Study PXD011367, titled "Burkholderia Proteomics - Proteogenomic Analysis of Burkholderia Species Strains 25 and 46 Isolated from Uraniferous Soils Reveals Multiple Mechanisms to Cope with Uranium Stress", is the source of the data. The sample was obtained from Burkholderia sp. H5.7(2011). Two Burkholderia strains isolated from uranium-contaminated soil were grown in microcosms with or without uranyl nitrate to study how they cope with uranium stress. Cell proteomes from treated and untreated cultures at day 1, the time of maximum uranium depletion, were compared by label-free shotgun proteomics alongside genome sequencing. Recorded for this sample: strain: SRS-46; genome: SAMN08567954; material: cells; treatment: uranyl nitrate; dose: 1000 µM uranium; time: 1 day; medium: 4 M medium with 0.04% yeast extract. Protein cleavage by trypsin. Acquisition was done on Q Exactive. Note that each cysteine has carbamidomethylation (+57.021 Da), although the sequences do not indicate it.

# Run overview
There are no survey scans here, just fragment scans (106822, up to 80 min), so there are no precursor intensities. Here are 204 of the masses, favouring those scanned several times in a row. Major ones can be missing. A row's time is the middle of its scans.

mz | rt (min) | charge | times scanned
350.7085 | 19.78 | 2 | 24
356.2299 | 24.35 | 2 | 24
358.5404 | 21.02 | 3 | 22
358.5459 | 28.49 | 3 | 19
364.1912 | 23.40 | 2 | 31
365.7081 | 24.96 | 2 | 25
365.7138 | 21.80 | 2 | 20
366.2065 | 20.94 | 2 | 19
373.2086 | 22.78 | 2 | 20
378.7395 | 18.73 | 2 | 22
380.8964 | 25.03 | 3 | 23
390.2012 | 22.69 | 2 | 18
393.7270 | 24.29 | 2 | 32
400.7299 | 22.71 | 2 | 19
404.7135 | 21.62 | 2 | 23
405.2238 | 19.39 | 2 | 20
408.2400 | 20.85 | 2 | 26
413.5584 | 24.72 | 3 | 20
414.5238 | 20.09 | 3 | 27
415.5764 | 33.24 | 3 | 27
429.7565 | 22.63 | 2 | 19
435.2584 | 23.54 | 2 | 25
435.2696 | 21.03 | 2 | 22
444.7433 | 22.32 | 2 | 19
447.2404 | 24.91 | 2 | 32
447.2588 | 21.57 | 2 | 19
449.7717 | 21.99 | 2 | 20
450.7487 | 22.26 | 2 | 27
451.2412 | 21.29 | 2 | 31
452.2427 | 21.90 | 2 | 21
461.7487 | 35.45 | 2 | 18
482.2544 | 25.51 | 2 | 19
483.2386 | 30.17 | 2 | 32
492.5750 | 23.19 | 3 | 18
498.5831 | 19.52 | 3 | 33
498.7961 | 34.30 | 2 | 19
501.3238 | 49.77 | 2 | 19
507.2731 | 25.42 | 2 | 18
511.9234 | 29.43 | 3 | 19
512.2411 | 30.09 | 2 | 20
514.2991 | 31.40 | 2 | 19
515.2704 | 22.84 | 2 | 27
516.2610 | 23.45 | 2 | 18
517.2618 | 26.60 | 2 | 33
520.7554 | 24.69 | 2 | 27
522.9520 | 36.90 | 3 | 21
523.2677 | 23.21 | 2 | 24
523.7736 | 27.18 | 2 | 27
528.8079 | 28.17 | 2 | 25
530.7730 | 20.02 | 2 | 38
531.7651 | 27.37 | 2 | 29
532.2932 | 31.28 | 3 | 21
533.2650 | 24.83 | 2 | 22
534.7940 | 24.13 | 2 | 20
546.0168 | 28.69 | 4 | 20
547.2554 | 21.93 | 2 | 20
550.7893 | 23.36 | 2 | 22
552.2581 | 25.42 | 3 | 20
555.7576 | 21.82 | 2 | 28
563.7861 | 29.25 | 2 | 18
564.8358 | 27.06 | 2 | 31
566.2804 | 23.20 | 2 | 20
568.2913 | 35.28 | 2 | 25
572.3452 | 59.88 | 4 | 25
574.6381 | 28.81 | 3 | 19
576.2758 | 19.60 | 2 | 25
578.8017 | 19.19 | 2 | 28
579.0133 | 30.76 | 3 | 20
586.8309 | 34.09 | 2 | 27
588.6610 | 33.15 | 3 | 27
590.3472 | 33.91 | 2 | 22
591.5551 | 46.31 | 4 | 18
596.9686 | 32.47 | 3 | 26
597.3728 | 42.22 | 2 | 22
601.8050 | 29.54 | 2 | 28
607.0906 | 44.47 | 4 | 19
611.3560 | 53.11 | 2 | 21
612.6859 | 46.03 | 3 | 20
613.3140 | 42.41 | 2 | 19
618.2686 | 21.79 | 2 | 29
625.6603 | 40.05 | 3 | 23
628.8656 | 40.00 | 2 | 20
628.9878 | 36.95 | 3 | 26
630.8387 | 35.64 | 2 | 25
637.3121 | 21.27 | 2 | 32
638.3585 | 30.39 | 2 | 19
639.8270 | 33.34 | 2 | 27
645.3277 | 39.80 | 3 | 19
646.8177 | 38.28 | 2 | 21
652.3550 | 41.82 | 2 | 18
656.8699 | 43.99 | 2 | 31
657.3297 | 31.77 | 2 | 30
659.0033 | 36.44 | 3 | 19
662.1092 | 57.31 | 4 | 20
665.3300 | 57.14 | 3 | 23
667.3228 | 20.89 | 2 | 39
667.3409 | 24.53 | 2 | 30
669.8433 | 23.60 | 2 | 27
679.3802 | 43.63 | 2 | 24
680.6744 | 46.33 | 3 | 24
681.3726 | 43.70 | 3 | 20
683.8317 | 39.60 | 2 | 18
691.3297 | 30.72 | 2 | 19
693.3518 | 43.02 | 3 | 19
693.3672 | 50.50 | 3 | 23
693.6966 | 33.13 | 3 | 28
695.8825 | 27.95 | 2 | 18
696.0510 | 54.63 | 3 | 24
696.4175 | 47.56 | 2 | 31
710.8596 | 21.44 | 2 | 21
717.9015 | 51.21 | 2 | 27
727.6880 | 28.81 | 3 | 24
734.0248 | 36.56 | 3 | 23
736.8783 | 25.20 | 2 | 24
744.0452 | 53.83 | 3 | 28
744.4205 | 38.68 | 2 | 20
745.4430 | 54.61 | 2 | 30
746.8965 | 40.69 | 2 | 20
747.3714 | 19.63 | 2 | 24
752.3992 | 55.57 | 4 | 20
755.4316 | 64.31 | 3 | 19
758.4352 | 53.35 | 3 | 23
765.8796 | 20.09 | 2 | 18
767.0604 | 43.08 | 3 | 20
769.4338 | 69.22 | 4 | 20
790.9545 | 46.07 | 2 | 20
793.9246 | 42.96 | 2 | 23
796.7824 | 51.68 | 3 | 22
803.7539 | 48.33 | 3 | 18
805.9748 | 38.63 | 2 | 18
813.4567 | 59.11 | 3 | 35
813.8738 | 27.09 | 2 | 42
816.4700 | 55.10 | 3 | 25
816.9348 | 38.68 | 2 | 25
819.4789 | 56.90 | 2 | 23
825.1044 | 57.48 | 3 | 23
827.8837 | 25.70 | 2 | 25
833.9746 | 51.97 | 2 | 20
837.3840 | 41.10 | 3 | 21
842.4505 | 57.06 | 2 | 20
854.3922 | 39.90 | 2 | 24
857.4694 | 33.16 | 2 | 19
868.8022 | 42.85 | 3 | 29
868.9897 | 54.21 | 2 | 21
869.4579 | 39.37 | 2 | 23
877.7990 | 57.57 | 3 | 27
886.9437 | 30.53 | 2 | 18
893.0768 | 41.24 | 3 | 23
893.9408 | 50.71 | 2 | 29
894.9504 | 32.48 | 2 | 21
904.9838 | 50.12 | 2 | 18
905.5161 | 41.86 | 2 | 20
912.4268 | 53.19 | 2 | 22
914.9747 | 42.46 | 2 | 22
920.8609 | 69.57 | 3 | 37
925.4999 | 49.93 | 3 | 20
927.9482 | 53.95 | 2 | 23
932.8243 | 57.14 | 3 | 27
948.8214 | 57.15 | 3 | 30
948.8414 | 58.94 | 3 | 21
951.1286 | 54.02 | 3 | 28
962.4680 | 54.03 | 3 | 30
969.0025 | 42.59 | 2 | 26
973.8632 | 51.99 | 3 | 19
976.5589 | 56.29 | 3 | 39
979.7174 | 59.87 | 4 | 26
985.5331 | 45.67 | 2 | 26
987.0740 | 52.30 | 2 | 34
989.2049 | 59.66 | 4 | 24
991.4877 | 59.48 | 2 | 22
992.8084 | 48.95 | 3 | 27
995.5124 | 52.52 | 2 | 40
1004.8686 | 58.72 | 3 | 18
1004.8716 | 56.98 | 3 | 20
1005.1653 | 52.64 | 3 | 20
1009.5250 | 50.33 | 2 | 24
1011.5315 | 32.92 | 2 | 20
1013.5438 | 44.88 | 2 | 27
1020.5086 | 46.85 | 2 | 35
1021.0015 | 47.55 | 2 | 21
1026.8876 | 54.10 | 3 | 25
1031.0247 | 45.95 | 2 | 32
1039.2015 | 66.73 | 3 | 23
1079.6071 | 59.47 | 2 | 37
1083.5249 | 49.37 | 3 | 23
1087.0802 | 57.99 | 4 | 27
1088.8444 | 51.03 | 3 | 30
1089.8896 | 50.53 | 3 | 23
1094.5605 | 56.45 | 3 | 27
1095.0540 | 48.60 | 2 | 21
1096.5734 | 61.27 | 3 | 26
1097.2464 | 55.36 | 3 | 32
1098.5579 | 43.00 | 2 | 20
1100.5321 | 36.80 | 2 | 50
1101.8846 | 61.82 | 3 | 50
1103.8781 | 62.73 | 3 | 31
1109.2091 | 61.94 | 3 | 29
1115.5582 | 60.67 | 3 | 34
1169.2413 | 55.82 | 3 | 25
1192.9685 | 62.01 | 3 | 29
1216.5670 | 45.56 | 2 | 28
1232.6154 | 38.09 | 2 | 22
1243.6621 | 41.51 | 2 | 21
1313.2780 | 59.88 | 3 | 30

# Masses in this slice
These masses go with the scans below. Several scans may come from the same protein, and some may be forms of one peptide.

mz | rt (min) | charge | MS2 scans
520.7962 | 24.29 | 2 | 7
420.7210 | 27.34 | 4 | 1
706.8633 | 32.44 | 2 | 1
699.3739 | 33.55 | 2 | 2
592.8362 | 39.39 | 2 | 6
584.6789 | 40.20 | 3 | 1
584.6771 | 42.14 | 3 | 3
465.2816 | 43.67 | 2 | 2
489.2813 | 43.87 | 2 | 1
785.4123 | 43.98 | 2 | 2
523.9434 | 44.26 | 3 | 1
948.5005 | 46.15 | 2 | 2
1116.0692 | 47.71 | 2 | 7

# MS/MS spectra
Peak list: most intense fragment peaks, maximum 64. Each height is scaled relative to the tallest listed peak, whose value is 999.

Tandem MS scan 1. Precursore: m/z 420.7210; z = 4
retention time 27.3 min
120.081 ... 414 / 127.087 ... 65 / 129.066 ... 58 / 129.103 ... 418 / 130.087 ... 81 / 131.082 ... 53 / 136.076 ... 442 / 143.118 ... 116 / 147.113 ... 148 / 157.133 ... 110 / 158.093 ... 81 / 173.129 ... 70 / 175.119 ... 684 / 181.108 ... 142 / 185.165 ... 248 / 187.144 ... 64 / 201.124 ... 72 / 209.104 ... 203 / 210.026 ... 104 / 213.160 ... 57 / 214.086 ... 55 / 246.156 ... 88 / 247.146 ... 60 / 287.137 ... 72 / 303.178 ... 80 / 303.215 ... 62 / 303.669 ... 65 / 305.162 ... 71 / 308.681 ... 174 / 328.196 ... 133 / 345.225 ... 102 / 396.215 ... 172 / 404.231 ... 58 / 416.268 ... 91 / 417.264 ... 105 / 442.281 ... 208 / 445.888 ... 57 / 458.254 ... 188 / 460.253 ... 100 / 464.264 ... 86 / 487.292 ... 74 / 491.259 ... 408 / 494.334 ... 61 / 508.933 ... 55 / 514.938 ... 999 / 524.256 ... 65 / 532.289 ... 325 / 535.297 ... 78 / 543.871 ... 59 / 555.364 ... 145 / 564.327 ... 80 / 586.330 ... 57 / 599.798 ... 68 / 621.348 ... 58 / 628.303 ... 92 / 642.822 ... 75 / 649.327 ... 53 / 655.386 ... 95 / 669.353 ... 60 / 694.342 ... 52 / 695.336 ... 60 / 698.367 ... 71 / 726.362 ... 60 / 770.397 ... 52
Identified fragments: AG internal = 129.07 | y1-NH3+ = 158.09 | y1+ = 175.12 | a2+ = 181.11 | b2+ = 209.10 | y2+ = 246.16 | y5++ = 308.68 | y3-NH3+ = 328.20 | y3+ = 345.23 | y10+++ = 396.22 | b12+++ = 445.89 | y8++ = 458.25 | y4+ = 460.25 | y13+++ = 491.26 | y14+++ = 514.94 | y11-NH3++ = 642.82
Hits:
#1 HAGIDRDALDRDVAR: firm

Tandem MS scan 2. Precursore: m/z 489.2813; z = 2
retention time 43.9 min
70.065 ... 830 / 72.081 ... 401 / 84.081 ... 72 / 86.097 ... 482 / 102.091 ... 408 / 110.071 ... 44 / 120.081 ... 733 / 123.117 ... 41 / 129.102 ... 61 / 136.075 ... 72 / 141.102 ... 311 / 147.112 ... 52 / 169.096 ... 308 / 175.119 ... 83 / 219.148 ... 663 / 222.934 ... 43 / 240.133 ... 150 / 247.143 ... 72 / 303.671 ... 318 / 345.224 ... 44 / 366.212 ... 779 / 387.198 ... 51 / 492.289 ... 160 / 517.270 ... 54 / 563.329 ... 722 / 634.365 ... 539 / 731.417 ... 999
Identified fragments: immonium P = 70.07 | immonium V = 72.08 | immonium L/I = 86.10 | immonium F = 120.08 | PA-CO internal = 141.10 | PA internal = 169.10 | y1+ = 175.12 | a2+ = 219.15 | PAA internal = 240.13 | b2+ = 247.14 | y3+ = 345.22 | y7++ = 366.21 | FPAA internal = 387.20 | y4+ = 492.29 | y5+ = 563.33 | y6+ = 634.37 | y7+ = 731.42
Hits:
#1 VFPAAFLGR: firm

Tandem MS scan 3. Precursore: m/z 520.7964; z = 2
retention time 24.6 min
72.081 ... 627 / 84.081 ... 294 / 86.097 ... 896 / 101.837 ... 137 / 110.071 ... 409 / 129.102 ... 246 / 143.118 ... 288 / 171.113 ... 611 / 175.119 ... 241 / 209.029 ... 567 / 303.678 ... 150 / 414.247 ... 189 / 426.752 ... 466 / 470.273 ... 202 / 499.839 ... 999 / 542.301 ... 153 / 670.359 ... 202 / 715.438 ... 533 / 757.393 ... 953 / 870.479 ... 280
Identified fragments: immonium V = 72.08 | immonium L/I = 86.10 | a2+ = 143.12 | b2+ = 171.11 | y1+ = 175.12 | y4+ = 414.25 | y5+ = 542.30 | y6+ = 670.36 | y7+ = 757.39 | y8+ = 870.48
Hits:
#1 VALSQQAAPR: firm

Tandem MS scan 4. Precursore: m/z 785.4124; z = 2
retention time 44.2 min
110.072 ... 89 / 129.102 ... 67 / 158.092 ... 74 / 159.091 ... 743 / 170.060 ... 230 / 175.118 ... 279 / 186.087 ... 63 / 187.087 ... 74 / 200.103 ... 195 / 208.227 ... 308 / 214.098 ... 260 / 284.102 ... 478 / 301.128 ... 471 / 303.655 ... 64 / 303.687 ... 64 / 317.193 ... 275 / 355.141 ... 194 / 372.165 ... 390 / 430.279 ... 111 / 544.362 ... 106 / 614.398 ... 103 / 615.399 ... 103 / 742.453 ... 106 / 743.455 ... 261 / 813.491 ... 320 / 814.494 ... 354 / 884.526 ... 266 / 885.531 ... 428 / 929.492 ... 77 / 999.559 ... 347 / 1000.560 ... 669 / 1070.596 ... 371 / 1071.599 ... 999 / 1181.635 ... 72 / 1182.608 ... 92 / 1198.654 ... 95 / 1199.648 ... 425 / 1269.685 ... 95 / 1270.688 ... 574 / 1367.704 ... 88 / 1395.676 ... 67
Identified fragments: y1-NH3+ = 158.09 | immonium W = 159.09 | y1+ = 175.12 | NA internal = 186.09 | AQ internal = 200.10 | b2-NH3+ = 284.10 | b2+ = 301.13 | y3+ = 317.19 | b3-NH3+ = 355.14 | b3+ = 372.17 | y4+ = 430.28 | y6+ = 614.40 | y7+ = 742.45 | y8+ = 813.49 | y9+ = 884.53 | y10+ = 999.56 | y11+ = 1070.60 | y12-NH3+ = 1181.64 | y12+ = 1198.65 | y13+ = 1269.69 | a14+ = 1367.70 | b14+ = 1395.68
Hits:
#1 WNAQADAAQALLAAR: firm

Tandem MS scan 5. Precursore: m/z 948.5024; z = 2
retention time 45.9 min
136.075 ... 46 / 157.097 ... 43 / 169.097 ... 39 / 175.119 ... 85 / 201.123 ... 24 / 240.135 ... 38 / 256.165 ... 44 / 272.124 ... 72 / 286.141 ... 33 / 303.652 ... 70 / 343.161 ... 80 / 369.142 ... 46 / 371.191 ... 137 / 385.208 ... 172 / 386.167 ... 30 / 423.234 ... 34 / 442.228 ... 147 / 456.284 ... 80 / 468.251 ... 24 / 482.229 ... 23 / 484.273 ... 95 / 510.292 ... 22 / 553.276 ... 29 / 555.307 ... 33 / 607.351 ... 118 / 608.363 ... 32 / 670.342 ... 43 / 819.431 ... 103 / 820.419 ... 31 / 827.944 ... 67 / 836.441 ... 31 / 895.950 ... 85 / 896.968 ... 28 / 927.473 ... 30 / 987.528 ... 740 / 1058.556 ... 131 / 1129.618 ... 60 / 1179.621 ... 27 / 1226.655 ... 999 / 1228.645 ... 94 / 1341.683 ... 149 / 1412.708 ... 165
Identified fragments: VG internal = 157.10 | PA internal = 169.10 | y1+ = 175.12 | a2+ = 201.12 | PAA internal = 240.14 | VGV internal = 256.17 | DVG internal = 272.12 | VAD internal = 286.14 | GVAD internal = 343.16 | DVGV internal = 371.19 | b4+ = 385.21 | y3+ = 423.23 | a5+ = 456.28 | b5+ = 484.27 | b6+ = 555.31 | y5+ = 607.35 | b7+ = 670.34 | y7+ = 819.43 | b9-H2O+ = 820.42 | y9+ = 987.53 | y10+ = 1058.56 | y11+ = 1129.62 | y12+ = 1226.66 | y13+ = 1341.68 | y14+ = 1412.71
Hits:
#1 IDVGVADPAAPAPDALTFR: firm

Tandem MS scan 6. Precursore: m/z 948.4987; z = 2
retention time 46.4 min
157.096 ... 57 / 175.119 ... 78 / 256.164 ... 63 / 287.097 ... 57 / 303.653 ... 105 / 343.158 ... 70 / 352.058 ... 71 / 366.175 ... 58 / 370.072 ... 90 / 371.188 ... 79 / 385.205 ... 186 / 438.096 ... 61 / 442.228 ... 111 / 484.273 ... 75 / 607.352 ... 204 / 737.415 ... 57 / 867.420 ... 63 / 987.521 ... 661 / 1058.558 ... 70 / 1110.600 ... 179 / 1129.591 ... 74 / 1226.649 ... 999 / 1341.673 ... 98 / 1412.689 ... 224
Same precursor as scan 5. Shared peaks include that scan's b4+, b5+, y1+, y5+, y9+, y10+, y12+ and y13+.
Identified fragments: VG internal = 157.10 | y1+ = 175.12 | VGV internal = 256.16 | GVAD internal = 343.16 | DVGV internal = 371.19 | b4+ = 385.21 | b5+ = 484.27 | y5+ = 607.35 | y9+ = 987.52 | y10+ = 1058.56 | y11+ = 1129.59 | y12+ = 1226.65 | y13+ = 1341.67
Hits:
#1 IDVGVADPAAPAPDALTFR: firm

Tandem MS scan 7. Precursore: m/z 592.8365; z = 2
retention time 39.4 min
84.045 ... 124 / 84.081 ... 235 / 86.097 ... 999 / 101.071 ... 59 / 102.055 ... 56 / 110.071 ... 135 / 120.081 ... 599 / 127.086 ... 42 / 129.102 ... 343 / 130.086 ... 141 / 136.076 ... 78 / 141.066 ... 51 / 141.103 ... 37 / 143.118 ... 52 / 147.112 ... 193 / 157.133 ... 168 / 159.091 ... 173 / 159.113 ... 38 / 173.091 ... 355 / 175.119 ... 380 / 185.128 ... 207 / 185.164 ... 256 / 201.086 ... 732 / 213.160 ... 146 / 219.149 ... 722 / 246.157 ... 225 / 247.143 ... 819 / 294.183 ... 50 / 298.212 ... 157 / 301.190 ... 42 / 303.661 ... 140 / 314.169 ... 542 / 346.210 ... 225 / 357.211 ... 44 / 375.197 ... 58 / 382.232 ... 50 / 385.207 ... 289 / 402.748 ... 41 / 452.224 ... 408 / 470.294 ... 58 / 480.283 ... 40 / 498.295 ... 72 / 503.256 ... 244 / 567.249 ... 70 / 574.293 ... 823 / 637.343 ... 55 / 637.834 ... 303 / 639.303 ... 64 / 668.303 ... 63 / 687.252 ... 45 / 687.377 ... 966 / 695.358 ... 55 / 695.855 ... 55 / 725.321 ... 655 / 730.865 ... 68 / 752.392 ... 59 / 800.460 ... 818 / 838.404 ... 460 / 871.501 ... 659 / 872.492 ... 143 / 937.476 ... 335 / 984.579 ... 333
Identified fragments: immonium E-H2O = 84.05 | immonium L/I = 86.10 | immonium Q = 101.07 | immonium E = 102.06 | LA-CO internal = 157.13 | a2+ = 173.09 | y1+ = 175.12 | LA internal = 185.13 | b2+ = 201.09 | y2+ = 246.16 | LAL internal = 298.21 | b3+ = 314.17 | a4+ = 357.21 | y3+ = 375.20 | b4+ = 385.21 | a5+ = 470.29 | b5-H2O+ = 480.28 | b5+ = 498.30 | y4+ = 503.26 | y5+ = 574.29 | y6+ = 687.38 | y7+ = 800.46 | y8+ = 871.50 | y9+ = 984.58
Hits:
#1 AELALLAQEAR: firm

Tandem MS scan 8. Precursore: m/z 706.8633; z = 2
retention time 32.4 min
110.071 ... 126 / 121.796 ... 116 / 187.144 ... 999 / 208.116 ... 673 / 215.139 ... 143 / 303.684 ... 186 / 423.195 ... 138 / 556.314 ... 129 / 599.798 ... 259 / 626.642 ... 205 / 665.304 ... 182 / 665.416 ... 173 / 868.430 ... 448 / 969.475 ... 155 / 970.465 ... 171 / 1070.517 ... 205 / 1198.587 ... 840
Identified fragments: a2+ = 187.14 | b2+ = 215.14 | y10++ = 599.80 | y6+ = 868.43 | y7+ = 969.48 | y8+ = 1070.52 | y10+ = 1198.59
Hits:
#1 TIGATTWSEYKR: good

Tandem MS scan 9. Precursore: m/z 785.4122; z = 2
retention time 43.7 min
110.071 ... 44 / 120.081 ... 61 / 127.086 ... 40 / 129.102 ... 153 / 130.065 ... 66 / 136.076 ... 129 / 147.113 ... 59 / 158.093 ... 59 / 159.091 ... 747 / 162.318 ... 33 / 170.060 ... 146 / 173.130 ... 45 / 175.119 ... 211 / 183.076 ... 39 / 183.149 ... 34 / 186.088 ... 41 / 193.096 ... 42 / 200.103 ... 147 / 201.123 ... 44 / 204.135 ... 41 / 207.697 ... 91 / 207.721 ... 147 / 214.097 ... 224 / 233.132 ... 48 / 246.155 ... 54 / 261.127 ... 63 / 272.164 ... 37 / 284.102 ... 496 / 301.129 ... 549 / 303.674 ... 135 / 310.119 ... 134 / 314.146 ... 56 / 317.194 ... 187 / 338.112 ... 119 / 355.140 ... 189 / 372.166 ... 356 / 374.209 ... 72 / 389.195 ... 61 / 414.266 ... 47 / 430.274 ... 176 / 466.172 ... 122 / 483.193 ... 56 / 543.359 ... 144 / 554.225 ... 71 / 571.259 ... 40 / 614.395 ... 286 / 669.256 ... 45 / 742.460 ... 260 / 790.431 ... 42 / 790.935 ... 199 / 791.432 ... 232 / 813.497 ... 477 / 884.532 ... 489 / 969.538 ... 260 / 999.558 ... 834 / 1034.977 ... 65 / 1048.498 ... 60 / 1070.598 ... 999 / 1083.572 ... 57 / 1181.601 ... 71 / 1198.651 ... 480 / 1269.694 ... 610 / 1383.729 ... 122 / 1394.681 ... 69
Same precursor as scan 4. Recurring here: that scan's y6+, y7+, y8+, y9+, y10+, y11+, y12+ and y13+.
Identified fragments: y1-NH3+ = 158.09 | immonium W = 159.09 | y1+ = 175.12 | NA internal = 186.09 | AQ internal = 200.10 | y2+ = 246.16 | b2-NH3+ = 284.10 | b2+ = 301.13 | NAQ internal = 314.15 | y3+ = 317.19 | b3-NH3+ = 355.14 | b3+ = 372.17 | y4+ = 430.27 | b4-NH3+ = 483.19 | y5+ = 543.36 | b5-NH3+ = 554.23 | b5+ = 571.26 | y6+ = 614.40 | b6-NH3+ = 669.26 | y7+ = 742.46 | y8+ = 813.50 | y9+ = 884.53 | y10+ = 999.56 | y11+ = 1070.60 | y12+ = 1198.65 | y13+ = 1269.69 | y14+ = 1383.73
Hits:
#1 WNAQADAAQALLAAR: firm

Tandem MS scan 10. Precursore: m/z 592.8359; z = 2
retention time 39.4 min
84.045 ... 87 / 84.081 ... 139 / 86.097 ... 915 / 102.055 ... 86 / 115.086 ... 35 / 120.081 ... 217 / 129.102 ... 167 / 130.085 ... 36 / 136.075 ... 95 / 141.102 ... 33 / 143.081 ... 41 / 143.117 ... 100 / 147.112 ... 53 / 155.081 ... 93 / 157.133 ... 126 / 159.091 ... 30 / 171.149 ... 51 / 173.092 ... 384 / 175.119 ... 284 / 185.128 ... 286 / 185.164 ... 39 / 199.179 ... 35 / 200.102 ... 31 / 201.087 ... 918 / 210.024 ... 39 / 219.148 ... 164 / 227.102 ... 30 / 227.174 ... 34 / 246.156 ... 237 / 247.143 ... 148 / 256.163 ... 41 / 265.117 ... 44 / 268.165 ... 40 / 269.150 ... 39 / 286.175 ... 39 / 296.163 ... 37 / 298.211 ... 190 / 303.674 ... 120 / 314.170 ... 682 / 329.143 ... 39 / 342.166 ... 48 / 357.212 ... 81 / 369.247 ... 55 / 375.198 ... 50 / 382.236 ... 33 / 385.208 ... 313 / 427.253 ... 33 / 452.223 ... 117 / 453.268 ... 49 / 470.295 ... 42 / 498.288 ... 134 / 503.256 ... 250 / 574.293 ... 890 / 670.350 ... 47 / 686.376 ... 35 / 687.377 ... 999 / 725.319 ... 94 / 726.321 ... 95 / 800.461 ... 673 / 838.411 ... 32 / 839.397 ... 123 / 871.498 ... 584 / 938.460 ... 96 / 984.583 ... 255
Same precursor as scan 7 and at about the same time. Shared peaks include scan 7's y2+, y3+, y4+, y5+, y6+, y7+, y8+ and y9+.
Identified fragments: immonium E-H2O = 84.05 | immonium L/I = 86.10 | immonium E = 102.06 | LA-CO internal = 157.13 | a2+ = 173.09 | y1+ = 175.12 | LA internal = 185.13 | LL-CO internal = 199.18 | AQ internal = 200.10 | b2+ = 201.09 | LL internal = 227.17 | y2+ = 246.16 | a3+ = 286.18 | b3-H2O+ = 296.16 | LAL internal = 298.21 | b3+ = 314.17 | AQE internal = 329.14 | a4+ = 357.21 | ALLA internal = 369.25 | y3+ = 375.20 | b4+ = 385.21 | ELAL internal = 427.25 | a5+ = 470.30 | b5+ = 498.29 | y4+ = 503.26 | y5+ = 574.29 | y6-NH3+ = 670.35 | y6+ = 687.38 | y7+ = 800.46 | y8+ = 871.50 | y9+ = 984.58
Hits:
#1 AELALLAQEAR: firm

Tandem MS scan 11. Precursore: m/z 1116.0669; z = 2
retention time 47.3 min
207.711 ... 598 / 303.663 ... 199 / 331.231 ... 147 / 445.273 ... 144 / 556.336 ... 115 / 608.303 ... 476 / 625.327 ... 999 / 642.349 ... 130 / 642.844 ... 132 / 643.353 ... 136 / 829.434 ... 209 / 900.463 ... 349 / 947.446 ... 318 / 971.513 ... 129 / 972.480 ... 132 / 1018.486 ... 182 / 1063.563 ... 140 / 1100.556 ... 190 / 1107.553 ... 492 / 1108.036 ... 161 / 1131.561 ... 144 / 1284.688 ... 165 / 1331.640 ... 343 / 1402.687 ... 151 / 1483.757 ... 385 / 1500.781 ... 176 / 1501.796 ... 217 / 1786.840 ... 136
Identified fragments: none
Hits: no confident match

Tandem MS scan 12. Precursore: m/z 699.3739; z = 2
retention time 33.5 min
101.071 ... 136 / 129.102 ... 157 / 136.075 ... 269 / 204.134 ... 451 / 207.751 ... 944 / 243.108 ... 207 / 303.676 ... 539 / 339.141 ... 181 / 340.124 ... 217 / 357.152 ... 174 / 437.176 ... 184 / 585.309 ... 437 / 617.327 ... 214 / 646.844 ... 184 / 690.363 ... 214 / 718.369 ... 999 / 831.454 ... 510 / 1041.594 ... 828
Identified fragments: a1+ = 101.07 | y1-H2O+ = 129.10 | y2+ = 204.13 | b2+ = 243.11 | b3-H2O+ = 339.14 | b3-NH3+ = 340.12 | b3+ = 357.15 | b4-NH3+ = 437.18 | y7+ = 617.33 | prec-H2O++ = 690.36 | y8+ = 718.37 | y9+ = 831.45 | y11+ = 1041.59
Hits:
#1 QNNPLLTGEAGVGK: good
#2 QNNPILTGEAGVGK: speculative
Mass alone cannot separate the I and L versions.

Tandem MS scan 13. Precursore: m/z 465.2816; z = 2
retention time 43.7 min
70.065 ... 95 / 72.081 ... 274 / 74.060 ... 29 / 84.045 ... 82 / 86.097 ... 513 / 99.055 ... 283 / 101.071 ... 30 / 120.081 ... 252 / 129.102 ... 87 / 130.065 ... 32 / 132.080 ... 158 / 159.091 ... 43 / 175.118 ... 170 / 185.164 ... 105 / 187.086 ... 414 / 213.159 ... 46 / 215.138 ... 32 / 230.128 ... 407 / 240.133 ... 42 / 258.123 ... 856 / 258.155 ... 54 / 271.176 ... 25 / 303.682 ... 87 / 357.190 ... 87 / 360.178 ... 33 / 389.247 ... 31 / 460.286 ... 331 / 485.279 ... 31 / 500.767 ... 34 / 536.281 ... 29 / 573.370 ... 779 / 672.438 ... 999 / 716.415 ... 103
Identified fragments: immonium V = 72.08 | immonium T = 74.06 | immonium L/I = 86.10 | immonium W = 159.09 | y1+ = 175.12 | VL-CO internal = 185.16 | VL internal = 213.16 | TL internal = 215.14 | a2+ = 230.13 | b2+ = 258.12 | y2-NH3+ = 271.18 | b3+ = 357.19 | y3+ = 389.25 | y4+ = 460.29 | y5+ = 573.37 | y6+ = 672.44
Hits:
#1 AWVLATLR: firm

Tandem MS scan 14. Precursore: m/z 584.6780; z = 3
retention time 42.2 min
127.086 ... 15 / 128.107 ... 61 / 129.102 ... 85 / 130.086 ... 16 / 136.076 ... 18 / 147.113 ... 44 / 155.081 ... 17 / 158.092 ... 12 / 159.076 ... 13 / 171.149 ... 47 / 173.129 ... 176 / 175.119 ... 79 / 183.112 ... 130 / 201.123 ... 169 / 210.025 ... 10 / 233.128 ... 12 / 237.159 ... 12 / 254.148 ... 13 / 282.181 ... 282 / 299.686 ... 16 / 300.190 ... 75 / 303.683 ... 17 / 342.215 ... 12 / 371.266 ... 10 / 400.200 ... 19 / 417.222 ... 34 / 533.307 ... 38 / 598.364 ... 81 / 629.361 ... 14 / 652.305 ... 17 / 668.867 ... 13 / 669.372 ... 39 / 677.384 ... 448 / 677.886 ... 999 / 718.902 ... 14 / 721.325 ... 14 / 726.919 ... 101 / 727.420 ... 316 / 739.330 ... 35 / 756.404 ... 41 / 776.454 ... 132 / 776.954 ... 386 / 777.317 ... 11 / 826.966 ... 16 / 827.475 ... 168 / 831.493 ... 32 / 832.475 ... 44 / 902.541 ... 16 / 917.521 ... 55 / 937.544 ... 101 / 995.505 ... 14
Identified fragments: immonium Y = 136.08 | y1-NH3+ = 158.09 | a2+ = 173.13 | y1+ = 175.12 | b2-H2O+ = 183.11 | b2+ = 201.12 | b3-H2O+ = 282.18 | y6++ = 299.69 | b3+ = 300.19 | y3-NH3+ = 342.22 | PYR internal = 417.22 | y6+ = 598.36 | y12-NH3++ = 668.87 | y12++ = 677.38 | y13++ = 726.92 | PYRPLE internal = 756.40 | y14++ = 776.45 | y15++ = 826.97 | y9+ = 937.54
Hits:
#1 VTVVPYRPLEPAALAR: firm

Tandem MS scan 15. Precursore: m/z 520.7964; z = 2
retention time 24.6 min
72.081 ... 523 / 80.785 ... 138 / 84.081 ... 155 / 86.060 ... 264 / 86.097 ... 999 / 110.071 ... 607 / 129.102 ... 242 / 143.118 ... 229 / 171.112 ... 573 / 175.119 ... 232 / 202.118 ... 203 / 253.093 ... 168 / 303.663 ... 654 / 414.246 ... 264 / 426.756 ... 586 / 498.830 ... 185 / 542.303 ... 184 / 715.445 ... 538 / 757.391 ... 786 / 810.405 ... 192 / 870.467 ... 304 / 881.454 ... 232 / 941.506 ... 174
Same precursor as scan 3 and at about the same time. The peaks in common include scan 3's b2+, y1+, y4+, y5+, y7+ and y8+.
Identified fragments: immonium V = 72.08 | immonium L/I = 86.10 | a2+ = 143.12 | b2+ = 171.11 | y1+ = 175.12 | y4+ = 414.25 | y5+ = 542.30 | y7+ = 757.39 | y8+ = 870.47 | y9+ = 941.51
Hits:
#1 VALSQQAAPR: firm

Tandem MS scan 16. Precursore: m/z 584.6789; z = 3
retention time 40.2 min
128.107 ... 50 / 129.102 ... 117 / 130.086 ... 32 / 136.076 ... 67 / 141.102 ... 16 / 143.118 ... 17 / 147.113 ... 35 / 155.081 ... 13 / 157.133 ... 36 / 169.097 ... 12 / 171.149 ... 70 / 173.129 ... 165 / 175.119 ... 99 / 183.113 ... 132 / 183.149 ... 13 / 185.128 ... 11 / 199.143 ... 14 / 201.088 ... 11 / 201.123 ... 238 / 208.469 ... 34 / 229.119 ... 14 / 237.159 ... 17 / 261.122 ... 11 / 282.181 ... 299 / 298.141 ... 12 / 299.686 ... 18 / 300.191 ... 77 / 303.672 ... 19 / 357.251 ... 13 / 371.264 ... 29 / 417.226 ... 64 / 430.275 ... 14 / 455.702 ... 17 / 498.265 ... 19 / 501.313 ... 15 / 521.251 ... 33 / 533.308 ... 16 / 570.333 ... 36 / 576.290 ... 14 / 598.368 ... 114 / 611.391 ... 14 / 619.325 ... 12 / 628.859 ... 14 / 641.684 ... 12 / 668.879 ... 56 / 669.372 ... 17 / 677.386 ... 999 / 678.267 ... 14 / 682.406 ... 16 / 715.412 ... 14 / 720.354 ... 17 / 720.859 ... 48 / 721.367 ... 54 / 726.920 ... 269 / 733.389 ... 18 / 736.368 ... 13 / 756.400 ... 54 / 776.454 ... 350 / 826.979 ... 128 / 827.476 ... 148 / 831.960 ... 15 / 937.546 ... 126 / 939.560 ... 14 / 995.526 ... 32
Same precursor as scan 14, but 2 min earlier. Shared peaks include scan 14's y1+, y6+, y6++, y9+, y12++, y13++, y14++ and y15++.
Identified fragments: immonium Y = 136.08 | PA-CO internal = 141.10 | AL-CO internal = 157.13 | PA internal = 169.10 | VV-CO internal = 171.15 | a2+ = 173.13 | y1+ = 175.12 | b2-H2O+ = 183.11 | AL internal = 185.13 | VV internal = 199.14 | b2+ = 201.12 | PY internal = 261.12 | b3-H2O+ = 282.18 | EPA internal = 298.14 | y6++ = 299.69 | b3+ = 300.19 | PYR internal = 417.23 | y4+ = 430.28 | y5+ = 501.31 | y6+ = 598.37 | y11++ = 628.86 | y12-NH3++ = 668.88 | y12++ = 677.39 | y13++ = 726.92 | PYRPLE internal = 756.40 | y14++ = 776.45 | y15++ = 826.98 | y15++ isotope = 827.48 | y9+ = 937.55
Hits:
#1 VTVVPYRPLEPAALAR: firm

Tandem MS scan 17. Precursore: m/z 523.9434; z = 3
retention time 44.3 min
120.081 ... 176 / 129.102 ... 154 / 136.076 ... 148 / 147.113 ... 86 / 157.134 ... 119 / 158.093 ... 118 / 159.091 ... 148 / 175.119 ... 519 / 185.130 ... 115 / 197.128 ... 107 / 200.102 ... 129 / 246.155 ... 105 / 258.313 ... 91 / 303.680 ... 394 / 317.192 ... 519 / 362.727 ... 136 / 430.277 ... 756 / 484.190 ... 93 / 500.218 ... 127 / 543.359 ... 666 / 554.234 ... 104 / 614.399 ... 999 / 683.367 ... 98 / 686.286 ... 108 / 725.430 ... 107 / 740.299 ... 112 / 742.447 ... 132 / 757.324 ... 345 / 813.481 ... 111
The same neutral mass as scan 9, in a different charge state. The peaks in common include that scan's y1+, y2+, y3+, y4+, y5+, y6+, y7+ and y8+.
Identified fragments: AL-CO internal = 157.13 | y1-NH3+ = 158.09 | immonium W = 159.09 | y1+ = 175.12 | AL internal = 185.13 | AQ internal = 200.10 | y2+ = 246.16 | y3+ = 317.19 | y4+ = 430.28 | b4+ = 500.22 | y5+ = 543.36 | b5-NH3+ = 554.23 | y6+ = 614.40 | y14-H2O++ = 683.37 | b6+ = 686.29 | y7-NH3+ = 725.43 | b7-NH3+ = 740.30 | y7+ = 742.45 | b7+ = 757.32 | y8+ = 813.48
Hits:
#1 WNAQADAAQALLAAR: firm

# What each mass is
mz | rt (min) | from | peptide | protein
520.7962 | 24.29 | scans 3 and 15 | VALSQQAAPR | ClpV1 family T6SS ATPase (A0A107FT62)
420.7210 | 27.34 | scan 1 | HAGIDRDALDRDVAR | ClpV1 family T6SS ATPase (A0A107FT62)
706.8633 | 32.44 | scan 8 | TIGATTWSEYKR | ClpV1 family T6SS ATPase (A0A107FT62)
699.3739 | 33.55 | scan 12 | QNNPLLTGEAGVGK | ClpV1 family T6SS ATPase (A0A107FT62)
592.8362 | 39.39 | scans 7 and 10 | AELALLAQEAR | ClpV1 family T6SS ATPase (A0A107FT62)
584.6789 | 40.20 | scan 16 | VTVVPYRPLEPAALAR | ClpV1 family T6SS ATPase (A0A107FT62)
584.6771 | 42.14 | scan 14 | VTVVPYRPLEPAALAR | ClpV1 family T6SS ATPase (A0A107FT62)
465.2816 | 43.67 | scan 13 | AWVLATLR | ClpV1 family T6SS ATPase (A0A107FT62)
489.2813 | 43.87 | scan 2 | VFPAAFLGR | ClpV1 family T6SS ATPase (A0A107FT62)
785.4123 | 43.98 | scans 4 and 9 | WNAQADAAQALLAAR | ClpV1 family T6SS ATPase (A0A107FT62)
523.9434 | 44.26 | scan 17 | WNAQADAAQALLAAR | ClpV1 family T6SS ATPase (A0A107FT62)
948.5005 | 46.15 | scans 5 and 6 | IDVGVADPAAPAPDALTFR | ClpV1 family T6SS ATPase (A0A107FT62)
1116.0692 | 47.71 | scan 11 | unlabelled | -

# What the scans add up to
- Scans 1, 2, 3, 4, 5, 6, 7, 8, 9, 10, 12, 13, 14, 15, 16 and 17: 10 peptides of ClpV1 family T6SS ATPase (WL73_00350, A0A107FT62, Burkholderia ubonensis). These scans cover residues 58-72, 98-105, 228-241, 339-350, 430-439, 453-463, 493-507, 775-799 and 873-891 of its 920 residues.